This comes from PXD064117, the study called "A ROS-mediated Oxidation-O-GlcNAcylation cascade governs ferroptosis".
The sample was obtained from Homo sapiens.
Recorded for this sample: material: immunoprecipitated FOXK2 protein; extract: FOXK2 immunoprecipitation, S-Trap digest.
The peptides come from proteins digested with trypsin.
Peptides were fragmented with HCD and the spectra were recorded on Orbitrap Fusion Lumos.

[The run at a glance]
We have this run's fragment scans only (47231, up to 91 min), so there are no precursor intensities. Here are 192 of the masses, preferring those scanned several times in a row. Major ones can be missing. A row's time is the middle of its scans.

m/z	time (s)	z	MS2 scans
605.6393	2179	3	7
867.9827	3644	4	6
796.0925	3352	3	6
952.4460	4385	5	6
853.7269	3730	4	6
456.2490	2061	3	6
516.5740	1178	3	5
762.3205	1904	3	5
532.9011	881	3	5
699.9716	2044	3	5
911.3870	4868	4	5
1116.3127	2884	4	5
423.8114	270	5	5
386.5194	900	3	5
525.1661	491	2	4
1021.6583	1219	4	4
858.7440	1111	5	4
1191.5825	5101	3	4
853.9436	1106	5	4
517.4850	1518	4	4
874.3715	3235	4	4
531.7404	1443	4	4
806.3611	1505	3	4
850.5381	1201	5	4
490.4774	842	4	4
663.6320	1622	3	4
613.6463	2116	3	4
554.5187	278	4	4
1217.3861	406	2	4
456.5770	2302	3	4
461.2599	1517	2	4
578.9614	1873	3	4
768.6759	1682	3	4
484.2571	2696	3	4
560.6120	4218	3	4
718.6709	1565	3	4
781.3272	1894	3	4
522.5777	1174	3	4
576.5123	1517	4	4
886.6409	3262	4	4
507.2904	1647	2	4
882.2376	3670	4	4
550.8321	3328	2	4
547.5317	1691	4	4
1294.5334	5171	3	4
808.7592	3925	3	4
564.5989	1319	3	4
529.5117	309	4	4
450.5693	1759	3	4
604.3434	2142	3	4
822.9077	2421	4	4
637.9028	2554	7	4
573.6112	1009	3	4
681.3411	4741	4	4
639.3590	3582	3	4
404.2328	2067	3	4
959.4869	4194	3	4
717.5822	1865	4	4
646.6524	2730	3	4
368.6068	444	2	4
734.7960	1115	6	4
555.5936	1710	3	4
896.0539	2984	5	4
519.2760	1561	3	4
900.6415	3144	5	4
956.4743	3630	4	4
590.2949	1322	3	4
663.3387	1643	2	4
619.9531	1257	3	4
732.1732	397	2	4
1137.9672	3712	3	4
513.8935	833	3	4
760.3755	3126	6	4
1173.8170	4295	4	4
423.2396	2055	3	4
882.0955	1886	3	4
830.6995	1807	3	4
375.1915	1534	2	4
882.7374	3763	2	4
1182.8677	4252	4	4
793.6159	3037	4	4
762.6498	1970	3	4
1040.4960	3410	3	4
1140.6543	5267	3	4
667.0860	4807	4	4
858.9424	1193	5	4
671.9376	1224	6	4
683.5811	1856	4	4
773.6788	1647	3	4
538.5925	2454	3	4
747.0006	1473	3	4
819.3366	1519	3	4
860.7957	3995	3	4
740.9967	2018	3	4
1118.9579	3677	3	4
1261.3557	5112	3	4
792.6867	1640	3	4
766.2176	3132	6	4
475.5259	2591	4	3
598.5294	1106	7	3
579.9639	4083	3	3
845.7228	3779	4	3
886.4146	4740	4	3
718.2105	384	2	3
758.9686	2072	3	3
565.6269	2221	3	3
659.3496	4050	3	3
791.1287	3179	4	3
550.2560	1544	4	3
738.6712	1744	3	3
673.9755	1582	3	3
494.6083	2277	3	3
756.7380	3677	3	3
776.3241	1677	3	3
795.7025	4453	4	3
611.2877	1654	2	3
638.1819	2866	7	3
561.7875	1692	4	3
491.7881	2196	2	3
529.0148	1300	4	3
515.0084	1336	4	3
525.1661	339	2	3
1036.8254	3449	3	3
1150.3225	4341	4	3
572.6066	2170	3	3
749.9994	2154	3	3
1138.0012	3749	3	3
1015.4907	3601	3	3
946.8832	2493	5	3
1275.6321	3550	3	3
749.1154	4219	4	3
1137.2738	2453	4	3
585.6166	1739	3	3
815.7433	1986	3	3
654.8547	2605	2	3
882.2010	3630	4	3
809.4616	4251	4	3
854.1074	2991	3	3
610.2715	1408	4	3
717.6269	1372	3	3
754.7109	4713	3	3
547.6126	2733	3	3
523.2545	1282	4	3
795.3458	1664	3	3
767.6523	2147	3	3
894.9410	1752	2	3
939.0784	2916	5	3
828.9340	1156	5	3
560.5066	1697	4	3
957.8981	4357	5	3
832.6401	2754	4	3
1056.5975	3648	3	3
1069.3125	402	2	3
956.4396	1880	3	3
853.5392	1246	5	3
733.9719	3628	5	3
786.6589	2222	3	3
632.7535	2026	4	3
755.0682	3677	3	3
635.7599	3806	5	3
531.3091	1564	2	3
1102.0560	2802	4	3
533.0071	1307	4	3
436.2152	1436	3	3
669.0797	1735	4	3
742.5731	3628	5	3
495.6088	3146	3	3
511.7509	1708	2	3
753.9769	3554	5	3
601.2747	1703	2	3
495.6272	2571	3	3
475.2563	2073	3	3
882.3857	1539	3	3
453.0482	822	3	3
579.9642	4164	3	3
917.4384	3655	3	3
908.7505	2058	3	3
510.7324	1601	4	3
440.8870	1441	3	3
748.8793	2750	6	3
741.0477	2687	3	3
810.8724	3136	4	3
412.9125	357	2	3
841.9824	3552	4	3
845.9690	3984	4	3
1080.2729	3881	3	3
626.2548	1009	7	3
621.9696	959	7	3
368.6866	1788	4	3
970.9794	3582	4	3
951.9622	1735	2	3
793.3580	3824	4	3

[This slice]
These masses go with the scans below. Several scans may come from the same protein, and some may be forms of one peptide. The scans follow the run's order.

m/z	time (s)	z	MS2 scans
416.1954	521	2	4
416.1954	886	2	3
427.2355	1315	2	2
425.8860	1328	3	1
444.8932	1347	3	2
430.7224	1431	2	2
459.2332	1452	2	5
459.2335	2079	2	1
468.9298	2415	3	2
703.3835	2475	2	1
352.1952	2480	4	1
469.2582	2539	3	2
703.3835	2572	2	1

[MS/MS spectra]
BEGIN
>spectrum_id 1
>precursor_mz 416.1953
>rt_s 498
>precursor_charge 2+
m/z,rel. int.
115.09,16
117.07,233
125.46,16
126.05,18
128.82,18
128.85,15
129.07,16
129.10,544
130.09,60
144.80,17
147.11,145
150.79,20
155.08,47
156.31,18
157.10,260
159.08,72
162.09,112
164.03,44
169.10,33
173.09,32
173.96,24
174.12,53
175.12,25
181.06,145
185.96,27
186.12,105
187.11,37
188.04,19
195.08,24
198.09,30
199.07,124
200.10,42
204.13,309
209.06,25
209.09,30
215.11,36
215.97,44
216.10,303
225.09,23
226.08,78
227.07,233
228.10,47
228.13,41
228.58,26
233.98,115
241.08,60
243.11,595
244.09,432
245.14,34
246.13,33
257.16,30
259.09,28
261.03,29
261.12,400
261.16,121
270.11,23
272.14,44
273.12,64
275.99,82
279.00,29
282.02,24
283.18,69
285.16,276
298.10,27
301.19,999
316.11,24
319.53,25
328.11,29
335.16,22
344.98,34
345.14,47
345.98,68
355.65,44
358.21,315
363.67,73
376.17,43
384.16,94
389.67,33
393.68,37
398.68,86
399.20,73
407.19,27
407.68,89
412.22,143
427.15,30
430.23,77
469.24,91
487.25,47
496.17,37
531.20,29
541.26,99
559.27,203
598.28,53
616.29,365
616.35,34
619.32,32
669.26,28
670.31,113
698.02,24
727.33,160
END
Possible sequences:
  SQEE(+57.02)PGK (70%)
Assignments:
129.10 y1-H2O
130.09 y1-NH3
147.11 y1
186.12 y2-H2O
187.11 y2-NH3
198.09 b2-H2O
199.07 b2-NH3
204.13 y2
216.10 b2
283.18 y3-H2O
301.19 y3
328.11 b3-NH3
345.14 b3
363.67 y6-H2O++
407.19 prec-H2O++
407.68 prec-NH3++
469.24 y4-H2O
487.25 y4
531.20 b4
598.28 y5-H2O
616.29 y5
727.33 y6-NH3

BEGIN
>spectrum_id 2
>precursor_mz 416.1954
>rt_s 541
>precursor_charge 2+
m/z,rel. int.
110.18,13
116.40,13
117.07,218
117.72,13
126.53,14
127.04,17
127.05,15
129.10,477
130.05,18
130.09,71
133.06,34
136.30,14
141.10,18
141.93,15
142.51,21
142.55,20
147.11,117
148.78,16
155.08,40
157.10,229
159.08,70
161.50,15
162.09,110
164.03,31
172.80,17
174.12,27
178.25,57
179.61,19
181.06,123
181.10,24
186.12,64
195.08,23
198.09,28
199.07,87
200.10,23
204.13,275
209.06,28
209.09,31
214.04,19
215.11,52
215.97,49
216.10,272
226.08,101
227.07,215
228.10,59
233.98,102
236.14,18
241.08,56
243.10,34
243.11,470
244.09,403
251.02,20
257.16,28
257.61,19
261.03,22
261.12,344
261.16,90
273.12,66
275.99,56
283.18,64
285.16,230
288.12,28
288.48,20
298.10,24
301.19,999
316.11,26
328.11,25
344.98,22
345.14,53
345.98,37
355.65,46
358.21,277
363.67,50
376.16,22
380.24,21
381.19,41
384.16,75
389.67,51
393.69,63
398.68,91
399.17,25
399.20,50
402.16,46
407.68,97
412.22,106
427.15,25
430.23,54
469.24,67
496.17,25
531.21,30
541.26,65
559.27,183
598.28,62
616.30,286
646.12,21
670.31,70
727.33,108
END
Possible sequences:
  SQE(+57.02)EPGK (60%)
  (+57.02)-SQEEPGK (5%)
  SQEE(+57.02)PGK (5%)
Assignments for the leading candidate:
129.10 y1-H2O
130.09 y1-NH3
147.11 y1
186.12 y2-H2O
198.09 b2-H2O
199.07 b2-NH3
204.13 y2
216.10 b2
283.18 y3-H2O
301.19 y3
363.67 y6-H2O++
402.16 b3
407.68 prec-NH3++
412.22 y4-H2O
430.23 y4
531.21 b4
598.28 y5-H2O
616.30 y5
727.33 y6-NH3

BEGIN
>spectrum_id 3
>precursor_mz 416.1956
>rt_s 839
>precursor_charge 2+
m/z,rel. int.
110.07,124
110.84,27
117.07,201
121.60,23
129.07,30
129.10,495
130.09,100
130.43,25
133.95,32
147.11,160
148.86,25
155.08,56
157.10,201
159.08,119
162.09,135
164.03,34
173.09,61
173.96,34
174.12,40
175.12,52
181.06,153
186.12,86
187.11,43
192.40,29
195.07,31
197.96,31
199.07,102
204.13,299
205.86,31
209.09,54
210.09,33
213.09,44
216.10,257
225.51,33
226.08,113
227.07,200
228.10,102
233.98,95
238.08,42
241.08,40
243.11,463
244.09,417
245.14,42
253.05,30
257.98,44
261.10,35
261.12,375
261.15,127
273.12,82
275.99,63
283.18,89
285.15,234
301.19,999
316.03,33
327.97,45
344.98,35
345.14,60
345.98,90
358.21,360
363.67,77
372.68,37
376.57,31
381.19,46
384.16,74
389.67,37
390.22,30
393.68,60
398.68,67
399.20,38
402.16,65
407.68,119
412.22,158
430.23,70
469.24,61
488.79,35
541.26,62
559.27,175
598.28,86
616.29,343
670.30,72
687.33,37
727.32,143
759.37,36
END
Possible sequences:
  SQE(+57.02)EPGK (55%)
  (+57.02)-SQEEPGK (15%)
Assignments for the leading candidate:
129.10 y1-H2O
130.09 y1-NH3
147.11 y1
186.12 y2-H2O
187.11 y2-NH3
199.07 b2-NH3
204.13 y2
216.10 b2
283.18 y3-H2O
301.19 y3
363.67 y6-H2O++
372.68 y6++
402.16 b3
407.68 prec-NH3++
412.22 y4-H2O
430.23 y4
598.28 y5-H2O
616.29 y5
727.32 y6-NH3

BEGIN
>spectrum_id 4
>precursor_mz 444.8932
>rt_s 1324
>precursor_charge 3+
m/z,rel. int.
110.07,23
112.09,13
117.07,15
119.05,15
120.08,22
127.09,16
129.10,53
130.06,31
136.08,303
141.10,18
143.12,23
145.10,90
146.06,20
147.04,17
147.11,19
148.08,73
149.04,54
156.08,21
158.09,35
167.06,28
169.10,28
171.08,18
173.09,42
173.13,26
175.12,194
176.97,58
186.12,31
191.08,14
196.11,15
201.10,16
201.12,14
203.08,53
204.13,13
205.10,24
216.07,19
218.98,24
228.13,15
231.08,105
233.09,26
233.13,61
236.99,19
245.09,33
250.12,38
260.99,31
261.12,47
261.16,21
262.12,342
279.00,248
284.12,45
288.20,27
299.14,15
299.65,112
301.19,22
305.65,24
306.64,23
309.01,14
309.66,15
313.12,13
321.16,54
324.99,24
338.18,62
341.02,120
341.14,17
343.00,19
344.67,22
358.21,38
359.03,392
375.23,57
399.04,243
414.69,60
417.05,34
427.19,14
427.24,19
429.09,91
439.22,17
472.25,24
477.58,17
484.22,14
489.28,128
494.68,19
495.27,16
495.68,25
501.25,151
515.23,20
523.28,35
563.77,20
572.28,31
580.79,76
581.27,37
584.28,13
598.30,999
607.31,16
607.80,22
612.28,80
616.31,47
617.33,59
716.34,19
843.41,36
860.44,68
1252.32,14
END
Possible sequences:
  TADK(+57.02)GWQNSIR (55%)
  TAD(+57.02)KGWQNSIR (20%)
Assignments for the leading candidate:
112.09 imm R-NH3
145.10 a2
158.09 y1-NH3
173.09 b2
175.12 y1
288.20 y2
358.21 y3-NH3
375.23 y3
439.22 prec-NH3+++
472.25 y4-NH3
489.28 y4
523.28 y8++
572.28 y9-NH3++
580.79 y9++
607.31 y10-H2O++
607.80 y10-NH3++
616.31 y10++
617.33 y5
716.34 b6
843.41 y7-NH3
860.44 y7

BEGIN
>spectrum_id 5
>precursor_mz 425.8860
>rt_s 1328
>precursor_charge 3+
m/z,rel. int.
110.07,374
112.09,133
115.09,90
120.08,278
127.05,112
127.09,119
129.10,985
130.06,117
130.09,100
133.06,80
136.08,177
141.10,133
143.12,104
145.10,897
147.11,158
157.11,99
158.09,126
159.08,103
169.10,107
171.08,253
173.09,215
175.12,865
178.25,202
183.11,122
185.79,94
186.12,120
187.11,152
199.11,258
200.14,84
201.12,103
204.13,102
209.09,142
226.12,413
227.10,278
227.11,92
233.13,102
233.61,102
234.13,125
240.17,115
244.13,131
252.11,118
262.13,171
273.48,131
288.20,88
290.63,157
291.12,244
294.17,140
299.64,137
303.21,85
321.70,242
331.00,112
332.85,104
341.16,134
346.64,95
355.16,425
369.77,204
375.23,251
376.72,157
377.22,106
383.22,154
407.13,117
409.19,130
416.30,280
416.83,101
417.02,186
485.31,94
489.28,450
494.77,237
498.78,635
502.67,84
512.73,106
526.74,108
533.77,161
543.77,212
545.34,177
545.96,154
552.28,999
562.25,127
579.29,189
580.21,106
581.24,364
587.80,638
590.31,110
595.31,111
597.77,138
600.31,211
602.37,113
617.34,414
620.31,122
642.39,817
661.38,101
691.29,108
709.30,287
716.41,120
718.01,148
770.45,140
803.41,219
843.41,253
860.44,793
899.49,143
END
Possible sequences:
  TADKGWQNSIR (99%)
Assignments:
112.09 imm R-NH3
145.10 a2
157.11 y1-H2O
158.09 y1-NH3
173.09 b2
175.12 y1
288.20 y2
375.23 y3
489.28 y4
494.77 y8++
543.77 y9-NH3++
552.28 y9++
579.29 y10-NH3++
587.80 y10++
600.31 y5-NH3
617.34 y5
803.41 y6
843.41 y7-NH3
860.44 y7
Looks chimeric with: RHNGDQPEQPELKR/4 at m/z 426.72, with b2 294.17, y2 303.21, y3 416.30, y4 545.34, y5 642.39, y6 770.45, y7 899.49

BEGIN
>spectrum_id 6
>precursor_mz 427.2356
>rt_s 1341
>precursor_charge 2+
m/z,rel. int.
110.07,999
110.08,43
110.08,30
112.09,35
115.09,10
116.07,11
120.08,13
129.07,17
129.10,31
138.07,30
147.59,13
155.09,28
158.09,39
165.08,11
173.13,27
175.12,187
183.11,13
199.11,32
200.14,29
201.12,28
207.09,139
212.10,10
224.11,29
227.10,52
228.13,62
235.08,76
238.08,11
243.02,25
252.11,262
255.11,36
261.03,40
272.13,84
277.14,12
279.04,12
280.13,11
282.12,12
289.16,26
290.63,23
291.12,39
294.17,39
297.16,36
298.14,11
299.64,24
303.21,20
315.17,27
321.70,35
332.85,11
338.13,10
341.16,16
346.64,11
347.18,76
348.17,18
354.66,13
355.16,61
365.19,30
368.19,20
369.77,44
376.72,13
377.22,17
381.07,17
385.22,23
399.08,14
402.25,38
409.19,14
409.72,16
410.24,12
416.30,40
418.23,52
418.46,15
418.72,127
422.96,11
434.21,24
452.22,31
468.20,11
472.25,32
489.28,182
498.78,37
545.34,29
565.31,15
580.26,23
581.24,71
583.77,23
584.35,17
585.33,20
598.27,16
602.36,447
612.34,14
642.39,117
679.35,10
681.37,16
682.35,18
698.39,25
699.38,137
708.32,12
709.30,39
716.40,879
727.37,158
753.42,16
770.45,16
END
Possible sequences:
  HNLSLNR (99%)
Assignments:
110.07 imm H
112.09 imm R-NH3
158.09 y1-NH3
173.13 internal LS-CO
175.12 y1
183.11 internal LS-H2O
200.14 internal NL-CO
201.12 internal LS
224.11 a2
228.13 internal NL
235.08 b2-NH3
252.11 b2
272.13 y2-NH3
289.16 y2
297.16 internal NLS-H2O
315.17 internal NLS
347.18 b3-H2O
348.17 b3-NH3
365.19 b3
385.22 y3-NH3
402.25 y3
418.23 prec-H2O++
418.72 prec-NH3++
434.21 b4-H2O
452.22 b4
472.25 y4-NH3
489.28 y4
565.31 b5
584.35 y5-H2O
585.33 y5-NH3
602.36 y5
679.35 b6
698.39 y6-H2O
699.38 y6-NH3
716.40 y6
Looks chimeric with: RHNGDQPEQPELKR/4 at m/z 426.72, with b2 294.17, y2 303.21, y3 416.30, y4 545.34, b5 580.26, y5 642.39, b6 708.32, y6 770.45

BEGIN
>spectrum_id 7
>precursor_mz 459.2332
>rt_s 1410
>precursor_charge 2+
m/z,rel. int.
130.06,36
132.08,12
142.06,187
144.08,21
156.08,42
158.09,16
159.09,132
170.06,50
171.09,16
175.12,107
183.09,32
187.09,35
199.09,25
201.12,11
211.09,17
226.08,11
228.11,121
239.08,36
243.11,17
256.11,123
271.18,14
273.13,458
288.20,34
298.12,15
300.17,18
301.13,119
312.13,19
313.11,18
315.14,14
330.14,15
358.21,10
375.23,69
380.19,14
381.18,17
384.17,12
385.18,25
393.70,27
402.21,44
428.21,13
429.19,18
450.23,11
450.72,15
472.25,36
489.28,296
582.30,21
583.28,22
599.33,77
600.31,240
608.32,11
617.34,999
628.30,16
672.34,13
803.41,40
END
Against scan 5, this peptide measures about 358.18 Da lighter. Recurring here: that scan's y1, y2, y3, y4, y5 and y6.
Possible sequences:
  (+57.02)-GWQNSIR (85%)
Assignments:
158.09 y1-NH3
159.09 imm W
175.12 y1
201.12 internal SI
243.11 internal QN
271.18 y2-NH3
273.13 a2
288.20 y2
300.17 y5-H2O++
301.13 b2
312.13 internal QNS-H2O
315.14 internal WQ
330.14 internal QNS
358.21 y3-NH3
375.23 y3
393.70 y6-NH3++
402.21 y6++
429.19 b3
450.23 prec-H2O++
450.72 prec-NH3++
472.25 y4-NH3
489.28 y4
599.33 y5-H2O
600.31 y5-NH3
617.34 y5
803.41 y6

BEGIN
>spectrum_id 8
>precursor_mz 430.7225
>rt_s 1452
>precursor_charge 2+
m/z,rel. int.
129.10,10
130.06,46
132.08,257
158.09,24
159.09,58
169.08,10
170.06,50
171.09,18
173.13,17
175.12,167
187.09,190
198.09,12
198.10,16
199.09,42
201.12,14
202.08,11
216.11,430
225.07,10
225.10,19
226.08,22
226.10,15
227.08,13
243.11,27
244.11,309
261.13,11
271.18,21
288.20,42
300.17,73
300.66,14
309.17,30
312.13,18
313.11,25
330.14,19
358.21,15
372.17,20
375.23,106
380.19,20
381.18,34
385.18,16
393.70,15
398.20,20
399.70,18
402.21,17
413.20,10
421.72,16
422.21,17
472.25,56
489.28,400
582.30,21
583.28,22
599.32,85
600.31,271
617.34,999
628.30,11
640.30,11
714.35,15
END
Against scan 7, this peptide measures about 57.02 Da lighter. Shared peaks include scan 7's y1, y2, y3, y4, y5 and y6++. Moved by the same mass: that scan's b2 to 244.11, b3 to 372.17.
Possible sequences:
  GWQNSIR (99%)
Assignments:
158.09 y1-NH3
159.09 imm W
173.13 internal SI-CO
175.12 y1
201.12 internal SI
202.08 internal NS
216.11 a2
226.10 b2-H2O
243.11 internal QN
244.11 b2
271.18 y2-NH3
288.20 y2
300.17 y5-H2O++
300.66 y5-NH3++
309.17 y5++
312.13 internal QNS-H2O
330.14 internal QNS
358.21 y3-NH3
372.17 b3
375.23 y3
393.70 y6-NH3++
402.21 y6++
421.72 prec-H2O++
422.21 prec-NH3++
472.25 y4-NH3
489.28 y4
599.32 y5-H2O
600.31 y5-NH3
617.34 y5

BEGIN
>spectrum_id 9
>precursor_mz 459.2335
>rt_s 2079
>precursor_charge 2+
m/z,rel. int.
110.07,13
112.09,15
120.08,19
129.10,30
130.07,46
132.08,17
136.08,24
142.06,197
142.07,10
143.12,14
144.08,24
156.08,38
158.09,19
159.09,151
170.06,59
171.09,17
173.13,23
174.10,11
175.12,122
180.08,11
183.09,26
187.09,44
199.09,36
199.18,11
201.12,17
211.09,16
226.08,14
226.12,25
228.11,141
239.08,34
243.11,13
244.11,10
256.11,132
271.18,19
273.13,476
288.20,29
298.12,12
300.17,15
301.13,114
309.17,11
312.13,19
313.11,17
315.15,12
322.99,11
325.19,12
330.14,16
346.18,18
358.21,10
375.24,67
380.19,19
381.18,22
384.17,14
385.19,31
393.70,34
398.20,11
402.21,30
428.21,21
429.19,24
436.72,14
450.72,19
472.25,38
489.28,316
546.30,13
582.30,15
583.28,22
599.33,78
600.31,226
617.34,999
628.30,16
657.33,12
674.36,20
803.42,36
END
Same precursor as scan 7, but 11 min later. Shared peaks include scan 7's b3, y1, y2, y3, y4, y5, y6 and y6++.
Possible sequences:
  (+57.02)-GWQNSIR (85%)
Assignments:
112.09 imm R-NH3
158.09 y1-NH3
159.09 imm W
173.13 internal SI-CO
175.12 y1
201.12 internal SI
243.11 internal QN
271.18 y2-NH3
273.13 a2
288.20 y2
300.17 y5-H2O++
301.13 b2
309.17 y5++
312.13 internal QNS-H2O
315.15 internal WQ
330.14 internal QNS
358.21 y3-NH3
375.24 y3
393.70 y6-NH3++
402.21 y6++
429.19 b3
450.72 prec-NH3++
472.25 y4-NH3
489.28 y4
599.33 y5-H2O
600.31 y5-NH3
617.34 y5
803.42 y6

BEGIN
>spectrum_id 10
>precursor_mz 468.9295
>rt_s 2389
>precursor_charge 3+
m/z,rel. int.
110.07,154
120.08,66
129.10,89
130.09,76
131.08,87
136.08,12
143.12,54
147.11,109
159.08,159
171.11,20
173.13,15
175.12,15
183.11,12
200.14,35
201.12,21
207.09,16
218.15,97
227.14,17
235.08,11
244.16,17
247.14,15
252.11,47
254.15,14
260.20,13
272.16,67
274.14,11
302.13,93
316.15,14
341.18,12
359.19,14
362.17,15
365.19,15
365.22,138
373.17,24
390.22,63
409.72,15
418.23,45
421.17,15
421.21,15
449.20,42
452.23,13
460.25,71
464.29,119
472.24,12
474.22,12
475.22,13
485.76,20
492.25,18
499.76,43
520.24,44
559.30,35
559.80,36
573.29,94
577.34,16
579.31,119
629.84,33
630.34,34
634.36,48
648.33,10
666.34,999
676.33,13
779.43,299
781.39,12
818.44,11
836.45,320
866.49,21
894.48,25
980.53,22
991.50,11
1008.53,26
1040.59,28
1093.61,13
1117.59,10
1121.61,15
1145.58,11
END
Against scan 6, the neutral mass is about 551.31 Da heavier. The peaks in common include scan 6's b2, b3 and b4. Moved by the same mass: that scan's y4 to 1040.59 (y8 here).
Possible sequences:
  HNLSLNRYFIK (99%)
Assignments:
110.07 imm H
120.08 imm F
129.10 y1-H2O
130.09 y1-NH3
136.08 imm Y
147.11 y1
235.08 b2-NH3
252.11 b2
260.20 y2
365.19 b3
418.23 b7++
452.23 b4
499.76 b8++
573.29 b9++
577.34 y9++
629.84 b10++
630.34 b10++ isotope
634.36 y10++
1040.59 y8
1117.59 a9
1145.58 b9
Looks chimeric with: TGISDVFAK/2 at m/z 469.25, with b2 159.08, y2 218.15, b3 272.16, b4 359.19, y3 365.22, y4 464.29, b5 474.22, y5 579.31, y6 666.34, y7 779.43, y8 836.45

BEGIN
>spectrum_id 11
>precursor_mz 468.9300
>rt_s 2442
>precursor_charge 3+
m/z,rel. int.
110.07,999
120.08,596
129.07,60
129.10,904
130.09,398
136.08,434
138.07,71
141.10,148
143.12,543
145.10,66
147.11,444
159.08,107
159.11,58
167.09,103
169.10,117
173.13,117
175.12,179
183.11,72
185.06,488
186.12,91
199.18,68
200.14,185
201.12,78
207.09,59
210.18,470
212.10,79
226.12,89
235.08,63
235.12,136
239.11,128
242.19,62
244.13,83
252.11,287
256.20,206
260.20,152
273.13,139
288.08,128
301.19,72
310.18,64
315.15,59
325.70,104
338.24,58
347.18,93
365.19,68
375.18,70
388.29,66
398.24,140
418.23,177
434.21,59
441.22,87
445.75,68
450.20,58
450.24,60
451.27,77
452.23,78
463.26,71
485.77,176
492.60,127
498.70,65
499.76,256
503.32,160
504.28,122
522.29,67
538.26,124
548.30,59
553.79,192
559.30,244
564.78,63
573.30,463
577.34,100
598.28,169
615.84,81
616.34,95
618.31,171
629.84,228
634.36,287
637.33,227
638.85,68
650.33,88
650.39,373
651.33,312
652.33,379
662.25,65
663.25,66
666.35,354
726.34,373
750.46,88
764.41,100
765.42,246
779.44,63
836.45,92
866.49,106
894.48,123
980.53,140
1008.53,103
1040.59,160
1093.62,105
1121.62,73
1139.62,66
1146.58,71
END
The same precursor as scan 10. The peaks in common include scan 10's b8++, b9++, b10++, y1, y2, y8, y9++ and y10++.
Possible sequences:
  HNLSLNRYFIK (99%)
Assignments:
110.07 imm H
120.08 imm F
129.10 y1-H2O
130.09 y1-NH3
136.08 imm Y
147.11 y1
235.08 b2-NH3
242.19 y2-H2O
252.11 b2
260.20 y2
347.18 b3-H2O
365.19 b3
418.23 b7++
434.21 b4-H2O
452.23 b4
463.26 prec-NH3+++
499.76 b8++
564.78 b9-NH3++
573.30 b9++
577.34 y9++
629.84 b10++
634.36 y10++
1040.59 y8

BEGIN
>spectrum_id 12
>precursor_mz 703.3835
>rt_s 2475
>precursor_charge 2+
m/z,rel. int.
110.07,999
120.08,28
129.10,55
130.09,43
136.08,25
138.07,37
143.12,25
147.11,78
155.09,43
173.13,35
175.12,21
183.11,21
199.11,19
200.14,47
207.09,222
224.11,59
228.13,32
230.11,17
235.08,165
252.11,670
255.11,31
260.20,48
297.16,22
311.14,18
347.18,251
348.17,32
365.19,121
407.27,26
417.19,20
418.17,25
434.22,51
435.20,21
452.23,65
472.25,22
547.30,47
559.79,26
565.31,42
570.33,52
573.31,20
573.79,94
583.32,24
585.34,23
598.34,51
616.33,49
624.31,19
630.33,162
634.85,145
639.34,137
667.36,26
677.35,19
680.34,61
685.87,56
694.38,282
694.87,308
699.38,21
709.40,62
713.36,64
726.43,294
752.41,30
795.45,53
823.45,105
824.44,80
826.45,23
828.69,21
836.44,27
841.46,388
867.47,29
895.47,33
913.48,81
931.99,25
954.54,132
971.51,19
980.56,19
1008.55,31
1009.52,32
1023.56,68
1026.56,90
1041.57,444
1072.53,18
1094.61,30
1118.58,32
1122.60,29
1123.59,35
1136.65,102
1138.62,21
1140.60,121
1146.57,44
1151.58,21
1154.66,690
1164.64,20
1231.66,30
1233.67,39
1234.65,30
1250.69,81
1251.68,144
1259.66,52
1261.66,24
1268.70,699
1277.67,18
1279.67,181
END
Against scan 11, this peptide measures about 0.98 Da heavier. Shared peaks include scan 11's b2, b3, b4, y1 and y2. Moved by the same mass, divided by the ion's charge: that scan's b9++ to 573.79, b10++ to 630.33, y8 to 1041.57, y10++ to 634.85.
Possible sequences:
  HNLSLN(+0.98)RYFIK (99%)
Assignments:
110.07 imm H
120.08 imm F
129.10 y1-H2O
130.09 y1-NH3
136.08 imm Y
147.11 y1
200.14 internal NL-CO
224.11 a2
228.13 internal NL
235.08 b2-NH3
252.11 b2
260.20 y2
311.14 internal YF
347.18 b3-H2O
348.17 b3-NH3
365.19 b3
407.27 y3
434.22 b4-H2O
435.20 b4-NH3
452.23 b4
472.25 internal SLN(+0.98)R
547.30 b5-H2O
565.31 b5
570.33 y4
573.79 b9++
630.33 b10++
634.85 y10++
680.34 b6
694.38 prec-H2O++
694.87 prec-NH3++
709.40 y5-NH3
726.43 y5
824.44 y6-NH3
836.44 b7
841.46 y6
954.54 y7
1023.56 y8-H2O
1041.57 y8
1118.58 a9
1136.65 y9-H2O
1146.57 b9
1154.66 y9
1231.66 a10
1250.69 y10-H2O
1251.68 y10-NH3
1259.66 b10
1268.70 y10

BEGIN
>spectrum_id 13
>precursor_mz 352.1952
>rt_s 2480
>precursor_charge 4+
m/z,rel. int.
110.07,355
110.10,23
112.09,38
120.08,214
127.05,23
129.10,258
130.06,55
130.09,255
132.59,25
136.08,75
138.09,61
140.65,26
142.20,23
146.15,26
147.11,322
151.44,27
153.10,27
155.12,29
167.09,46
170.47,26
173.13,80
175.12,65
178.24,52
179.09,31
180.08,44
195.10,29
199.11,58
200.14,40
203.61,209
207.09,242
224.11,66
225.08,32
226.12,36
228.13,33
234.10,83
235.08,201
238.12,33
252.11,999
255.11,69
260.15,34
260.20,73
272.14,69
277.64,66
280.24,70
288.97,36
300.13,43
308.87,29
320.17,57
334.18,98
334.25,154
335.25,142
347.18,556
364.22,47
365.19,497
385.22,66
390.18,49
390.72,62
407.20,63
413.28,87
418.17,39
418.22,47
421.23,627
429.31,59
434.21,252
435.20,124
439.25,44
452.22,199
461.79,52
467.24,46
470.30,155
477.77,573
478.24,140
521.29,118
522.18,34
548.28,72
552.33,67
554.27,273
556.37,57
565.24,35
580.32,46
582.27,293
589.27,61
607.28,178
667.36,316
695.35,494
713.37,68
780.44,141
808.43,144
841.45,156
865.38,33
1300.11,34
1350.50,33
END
Same neutral mass as scan 12, in a different charge state and at about the same time. The peaks in common include scan 12's b2, b3, b4, y1, y2 and y6.
Possible sequences:
  HNLSLN(+0.98)RYFIK (95%)
Assignments:
110.07 imm H
112.09 imm R-NH3
120.08 imm F
129.10 y1-H2O
130.09 y1-NH3
136.08 imm Y
147.11 y1
200.14 internal NL-CO
224.11 a2
228.13 internal NL
234.10 b2-H2O
235.08 b2-NH3
252.11 b2
260.20 y2
272.14 internal N(+0.98)R
320.17 internal RY
347.18 b3-H2O
365.19 b3
385.22 internal LN(+0.98)R
421.23 y6++
434.21 b4-H2O
435.20 b4-NH3
452.22 b4
467.24 internal RYF
477.77 y7++
521.29 y8++
548.28 b5-NH3
580.32 internal RYFI
582.27 internal N(+0.98)RYF
841.45 y6

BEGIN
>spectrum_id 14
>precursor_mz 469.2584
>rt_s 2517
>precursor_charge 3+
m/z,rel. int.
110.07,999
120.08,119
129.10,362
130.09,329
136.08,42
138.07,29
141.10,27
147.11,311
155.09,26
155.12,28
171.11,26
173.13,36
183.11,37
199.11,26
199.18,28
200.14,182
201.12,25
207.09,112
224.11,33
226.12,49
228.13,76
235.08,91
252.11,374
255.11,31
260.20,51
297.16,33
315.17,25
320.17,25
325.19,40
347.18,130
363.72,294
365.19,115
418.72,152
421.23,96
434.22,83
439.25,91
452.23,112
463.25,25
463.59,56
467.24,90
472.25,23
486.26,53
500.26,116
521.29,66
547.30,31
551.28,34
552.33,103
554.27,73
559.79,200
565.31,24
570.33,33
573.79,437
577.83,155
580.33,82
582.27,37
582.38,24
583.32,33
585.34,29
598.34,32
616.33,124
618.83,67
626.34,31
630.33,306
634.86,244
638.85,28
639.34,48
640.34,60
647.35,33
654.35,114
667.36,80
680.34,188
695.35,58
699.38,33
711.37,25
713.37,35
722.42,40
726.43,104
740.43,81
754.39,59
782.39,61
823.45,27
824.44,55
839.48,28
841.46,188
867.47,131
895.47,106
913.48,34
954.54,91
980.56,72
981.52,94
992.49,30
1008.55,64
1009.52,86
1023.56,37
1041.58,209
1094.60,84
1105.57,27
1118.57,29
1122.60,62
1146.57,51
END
Same neutral mass as scan 12, at another charge. Recurring here: that scan's y1, y2, y4, y5, y6, y7, y8 and y10++.
Possible sequences:
  HNLSLN(+0.98)RYFIK (99%)
Assignments:
110.07 imm H
120.08 imm F
129.10 y1-H2O
130.09 y1-NH3
136.08 imm Y
147.11 y1
173.13 internal LS-CO
183.11 internal LS-H2O
200.14 internal NL-CO
201.12 internal LS
224.11 a2
228.13 internal NL
235.08 b2-NH3
252.11 b2
260.20 y2
297.16 internal NLS-H2O
315.17 internal NLS
320.17 internal RY
347.18 b3-H2O
363.72 y5++
365.19 b3
418.72 b7++
421.23 y6++
434.22 b4-H2O
452.23 b4
463.25 prec-H2O+++
463.59 prec-NH3+++
467.24 internal RYF
472.25 internal SLN(+0.98)R
500.26 b8++
521.29 y8++
547.30 b5-H2O
565.31 b5
570.33 y4
573.79 b9++
577.83 y9++
580.33 internal RYFI
582.27 internal N(+0.98)RYF
626.34 y10-NH3++
630.33 b10++
634.86 y10++
680.34 b6
726.43 y5
824.44 y6-NH3
841.46 y6
954.54 y7
1023.56 y8-H2O
1041.58 y8
1118.57 a9
1146.57 b9

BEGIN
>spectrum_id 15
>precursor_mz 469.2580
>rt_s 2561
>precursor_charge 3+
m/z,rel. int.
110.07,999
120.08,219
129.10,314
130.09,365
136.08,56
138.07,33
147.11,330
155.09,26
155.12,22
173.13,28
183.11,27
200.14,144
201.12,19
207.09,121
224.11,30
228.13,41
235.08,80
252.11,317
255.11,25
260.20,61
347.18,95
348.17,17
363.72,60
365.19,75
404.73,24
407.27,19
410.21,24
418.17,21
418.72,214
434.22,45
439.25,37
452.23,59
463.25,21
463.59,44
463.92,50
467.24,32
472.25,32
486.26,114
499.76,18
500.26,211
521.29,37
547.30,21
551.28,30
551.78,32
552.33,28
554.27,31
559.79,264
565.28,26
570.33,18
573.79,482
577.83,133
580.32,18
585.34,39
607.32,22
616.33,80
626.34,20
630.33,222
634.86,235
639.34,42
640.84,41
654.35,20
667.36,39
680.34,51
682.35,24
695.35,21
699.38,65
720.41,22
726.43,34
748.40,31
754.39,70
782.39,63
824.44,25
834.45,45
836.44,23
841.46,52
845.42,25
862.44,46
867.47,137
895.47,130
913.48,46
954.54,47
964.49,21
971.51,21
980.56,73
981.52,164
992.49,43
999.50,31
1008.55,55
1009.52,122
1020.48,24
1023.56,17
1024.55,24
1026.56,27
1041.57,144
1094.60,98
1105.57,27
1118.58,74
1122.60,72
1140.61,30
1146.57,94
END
Same neutral mass as scan 12, in a different charge state. The peaks in common include that scan's y2, y3, y4, y5, y6, y7, y8 and y10++.
Possible sequences:
  HNLSLN(+0.98)RYFIK (99%)
Assignments:
110.07 imm H
120.08 imm F
129.10 y1-H2O
130.09 y1-NH3
136.08 imm Y
147.11 y1
173.13 internal LS-CO
183.11 internal LS-H2O
200.14 internal NL-CO
201.12 internal LS
224.11 a2
228.13 internal NL
235.08 b2-NH3
252.11 b2
260.20 y2
347.18 b3-H2O
348.17 b3-NH3
363.72 y5++
365.19 b3
407.27 y3
410.21 b7-NH3++
418.72 b7++
434.22 b4-H2O
452.23 b4
463.25 prec-H2O+++
463.59 prec-NH3+++
463.92 prec-NH3+++ isotope
467.24 internal RYF
472.25 internal SLN(+0.98)R
500.26 b8++
521.29 y8++
547.30 b5-H2O
565.28 b9-NH3++
570.33 y4
573.79 b9++
577.83 y9++
580.32 internal RYFI
626.34 y10-NH3++
630.33 b10++
634.86 y10++
680.34 b6
726.43 y5
824.44 y6-NH3
836.44 b7
841.46 y6
954.54 y7
971.51 a8
999.50 b8
1023.56 y8-H2O
1024.55 y8-NH3
1041.57 y8
1118.58 a9
1146.57 b9

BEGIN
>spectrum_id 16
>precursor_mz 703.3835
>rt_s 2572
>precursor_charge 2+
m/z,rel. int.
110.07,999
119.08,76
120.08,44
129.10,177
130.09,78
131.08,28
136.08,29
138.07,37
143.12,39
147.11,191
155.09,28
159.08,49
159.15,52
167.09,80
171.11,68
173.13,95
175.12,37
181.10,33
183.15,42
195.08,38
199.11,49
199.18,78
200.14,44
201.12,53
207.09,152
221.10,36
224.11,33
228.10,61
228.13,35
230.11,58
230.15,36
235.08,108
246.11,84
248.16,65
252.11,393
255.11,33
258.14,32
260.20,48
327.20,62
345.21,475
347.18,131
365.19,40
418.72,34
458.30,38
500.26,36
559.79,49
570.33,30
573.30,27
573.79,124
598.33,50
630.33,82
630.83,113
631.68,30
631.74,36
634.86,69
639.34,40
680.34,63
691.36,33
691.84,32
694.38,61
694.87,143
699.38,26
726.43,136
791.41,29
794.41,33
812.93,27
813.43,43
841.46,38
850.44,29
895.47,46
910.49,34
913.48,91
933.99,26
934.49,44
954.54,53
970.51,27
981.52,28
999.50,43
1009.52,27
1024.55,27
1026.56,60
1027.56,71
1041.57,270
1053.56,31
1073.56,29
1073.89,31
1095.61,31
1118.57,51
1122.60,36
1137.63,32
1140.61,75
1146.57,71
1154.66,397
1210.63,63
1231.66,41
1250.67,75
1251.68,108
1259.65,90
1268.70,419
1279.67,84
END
Same precursor as scan 12, but 2 min later. The peaks in common include scan 12's y4, y5, y6, y7, y8, y9, y10 and y10++.
Possible sequences:
  HNLSLN(+0.98)RYFIK (99%)
Assignments:
110.07 imm H
120.08 imm F
129.10 y1-H2O
130.09 y1-NH3
136.08 imm Y
147.11 y1
173.13 internal LS-CO
200.14 internal NL-CO
201.12 internal LS
224.11 a2
228.13 internal NL
235.08 b2-NH3
252.11 b2
260.20 y2
347.18 b3-H2O
365.19 b3
418.72 b7++
500.26 b8++
570.33 y4
573.79 b9++
630.33 b10++
630.83 b10++ isotope
634.86 y10++
680.34 b6
694.38 prec-H2O++
694.87 prec-NH3++
726.43 y5
841.46 y6
954.54 y7
999.50 b8
1024.55 y8-NH3
1041.57 y8
1118.57 a9
1137.63 y9-NH3
1146.57 b9
1154.66 y9
1231.66 a10
1251.68 y10-NH3
1259.65 b10
1268.70 y10

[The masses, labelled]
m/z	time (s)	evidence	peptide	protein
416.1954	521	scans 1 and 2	SQEE(+57.02)PGK (uncertain)	FOXK2 (or a close relative), if the peptide is right
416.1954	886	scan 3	SQE(+57.02)EPGK (uncertain)	FOXK2 (or a close relative), if the peptide is right
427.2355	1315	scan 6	HNLSLNR	FOXK2 (or a close relative)
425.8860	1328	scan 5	TADKGWQNSIR	FOXK2 (or a close relative)
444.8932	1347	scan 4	TADK(+57.02)GWQNSIR (uncertain)	FOXK2 (or a close relative), if the peptide is right
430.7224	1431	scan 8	GWQNSIR	FOXK2 (or a close relative)
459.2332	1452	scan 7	(+57.02)-GWQNSIR	FOXK2 (or a close relative)
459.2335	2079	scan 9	(+57.02)-GWQNSIR	FOXK2 (or a close relative)
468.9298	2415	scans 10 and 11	HNLSLNRYFIK	FOXK2 (or a close relative)
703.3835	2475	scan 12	HNLSLN(+0.98)RYFIK	FOXK2 (or a close relative)
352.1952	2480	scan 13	HNLSLN(+0.98)RYFIK	FOXK2 (or a close relative)
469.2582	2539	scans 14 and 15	HNLSLN(+0.98)RYFIK	FOXK2 (or a close relative)
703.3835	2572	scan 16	HNLSLN(+0.98)RYFIK	FOXK2 (or a close relative)

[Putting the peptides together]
- Scans 5, 6, 7, 8, 9, 10, 11, 12, 13, 14, 15 and 16: 4 peptides of Forkhead box protein K2 (FOXK2, Q01167). These scans cover residues 297-318 of its 660 residues. Each could also come from a close relative. Scans 1, 2, 3 and 4 may belong here too.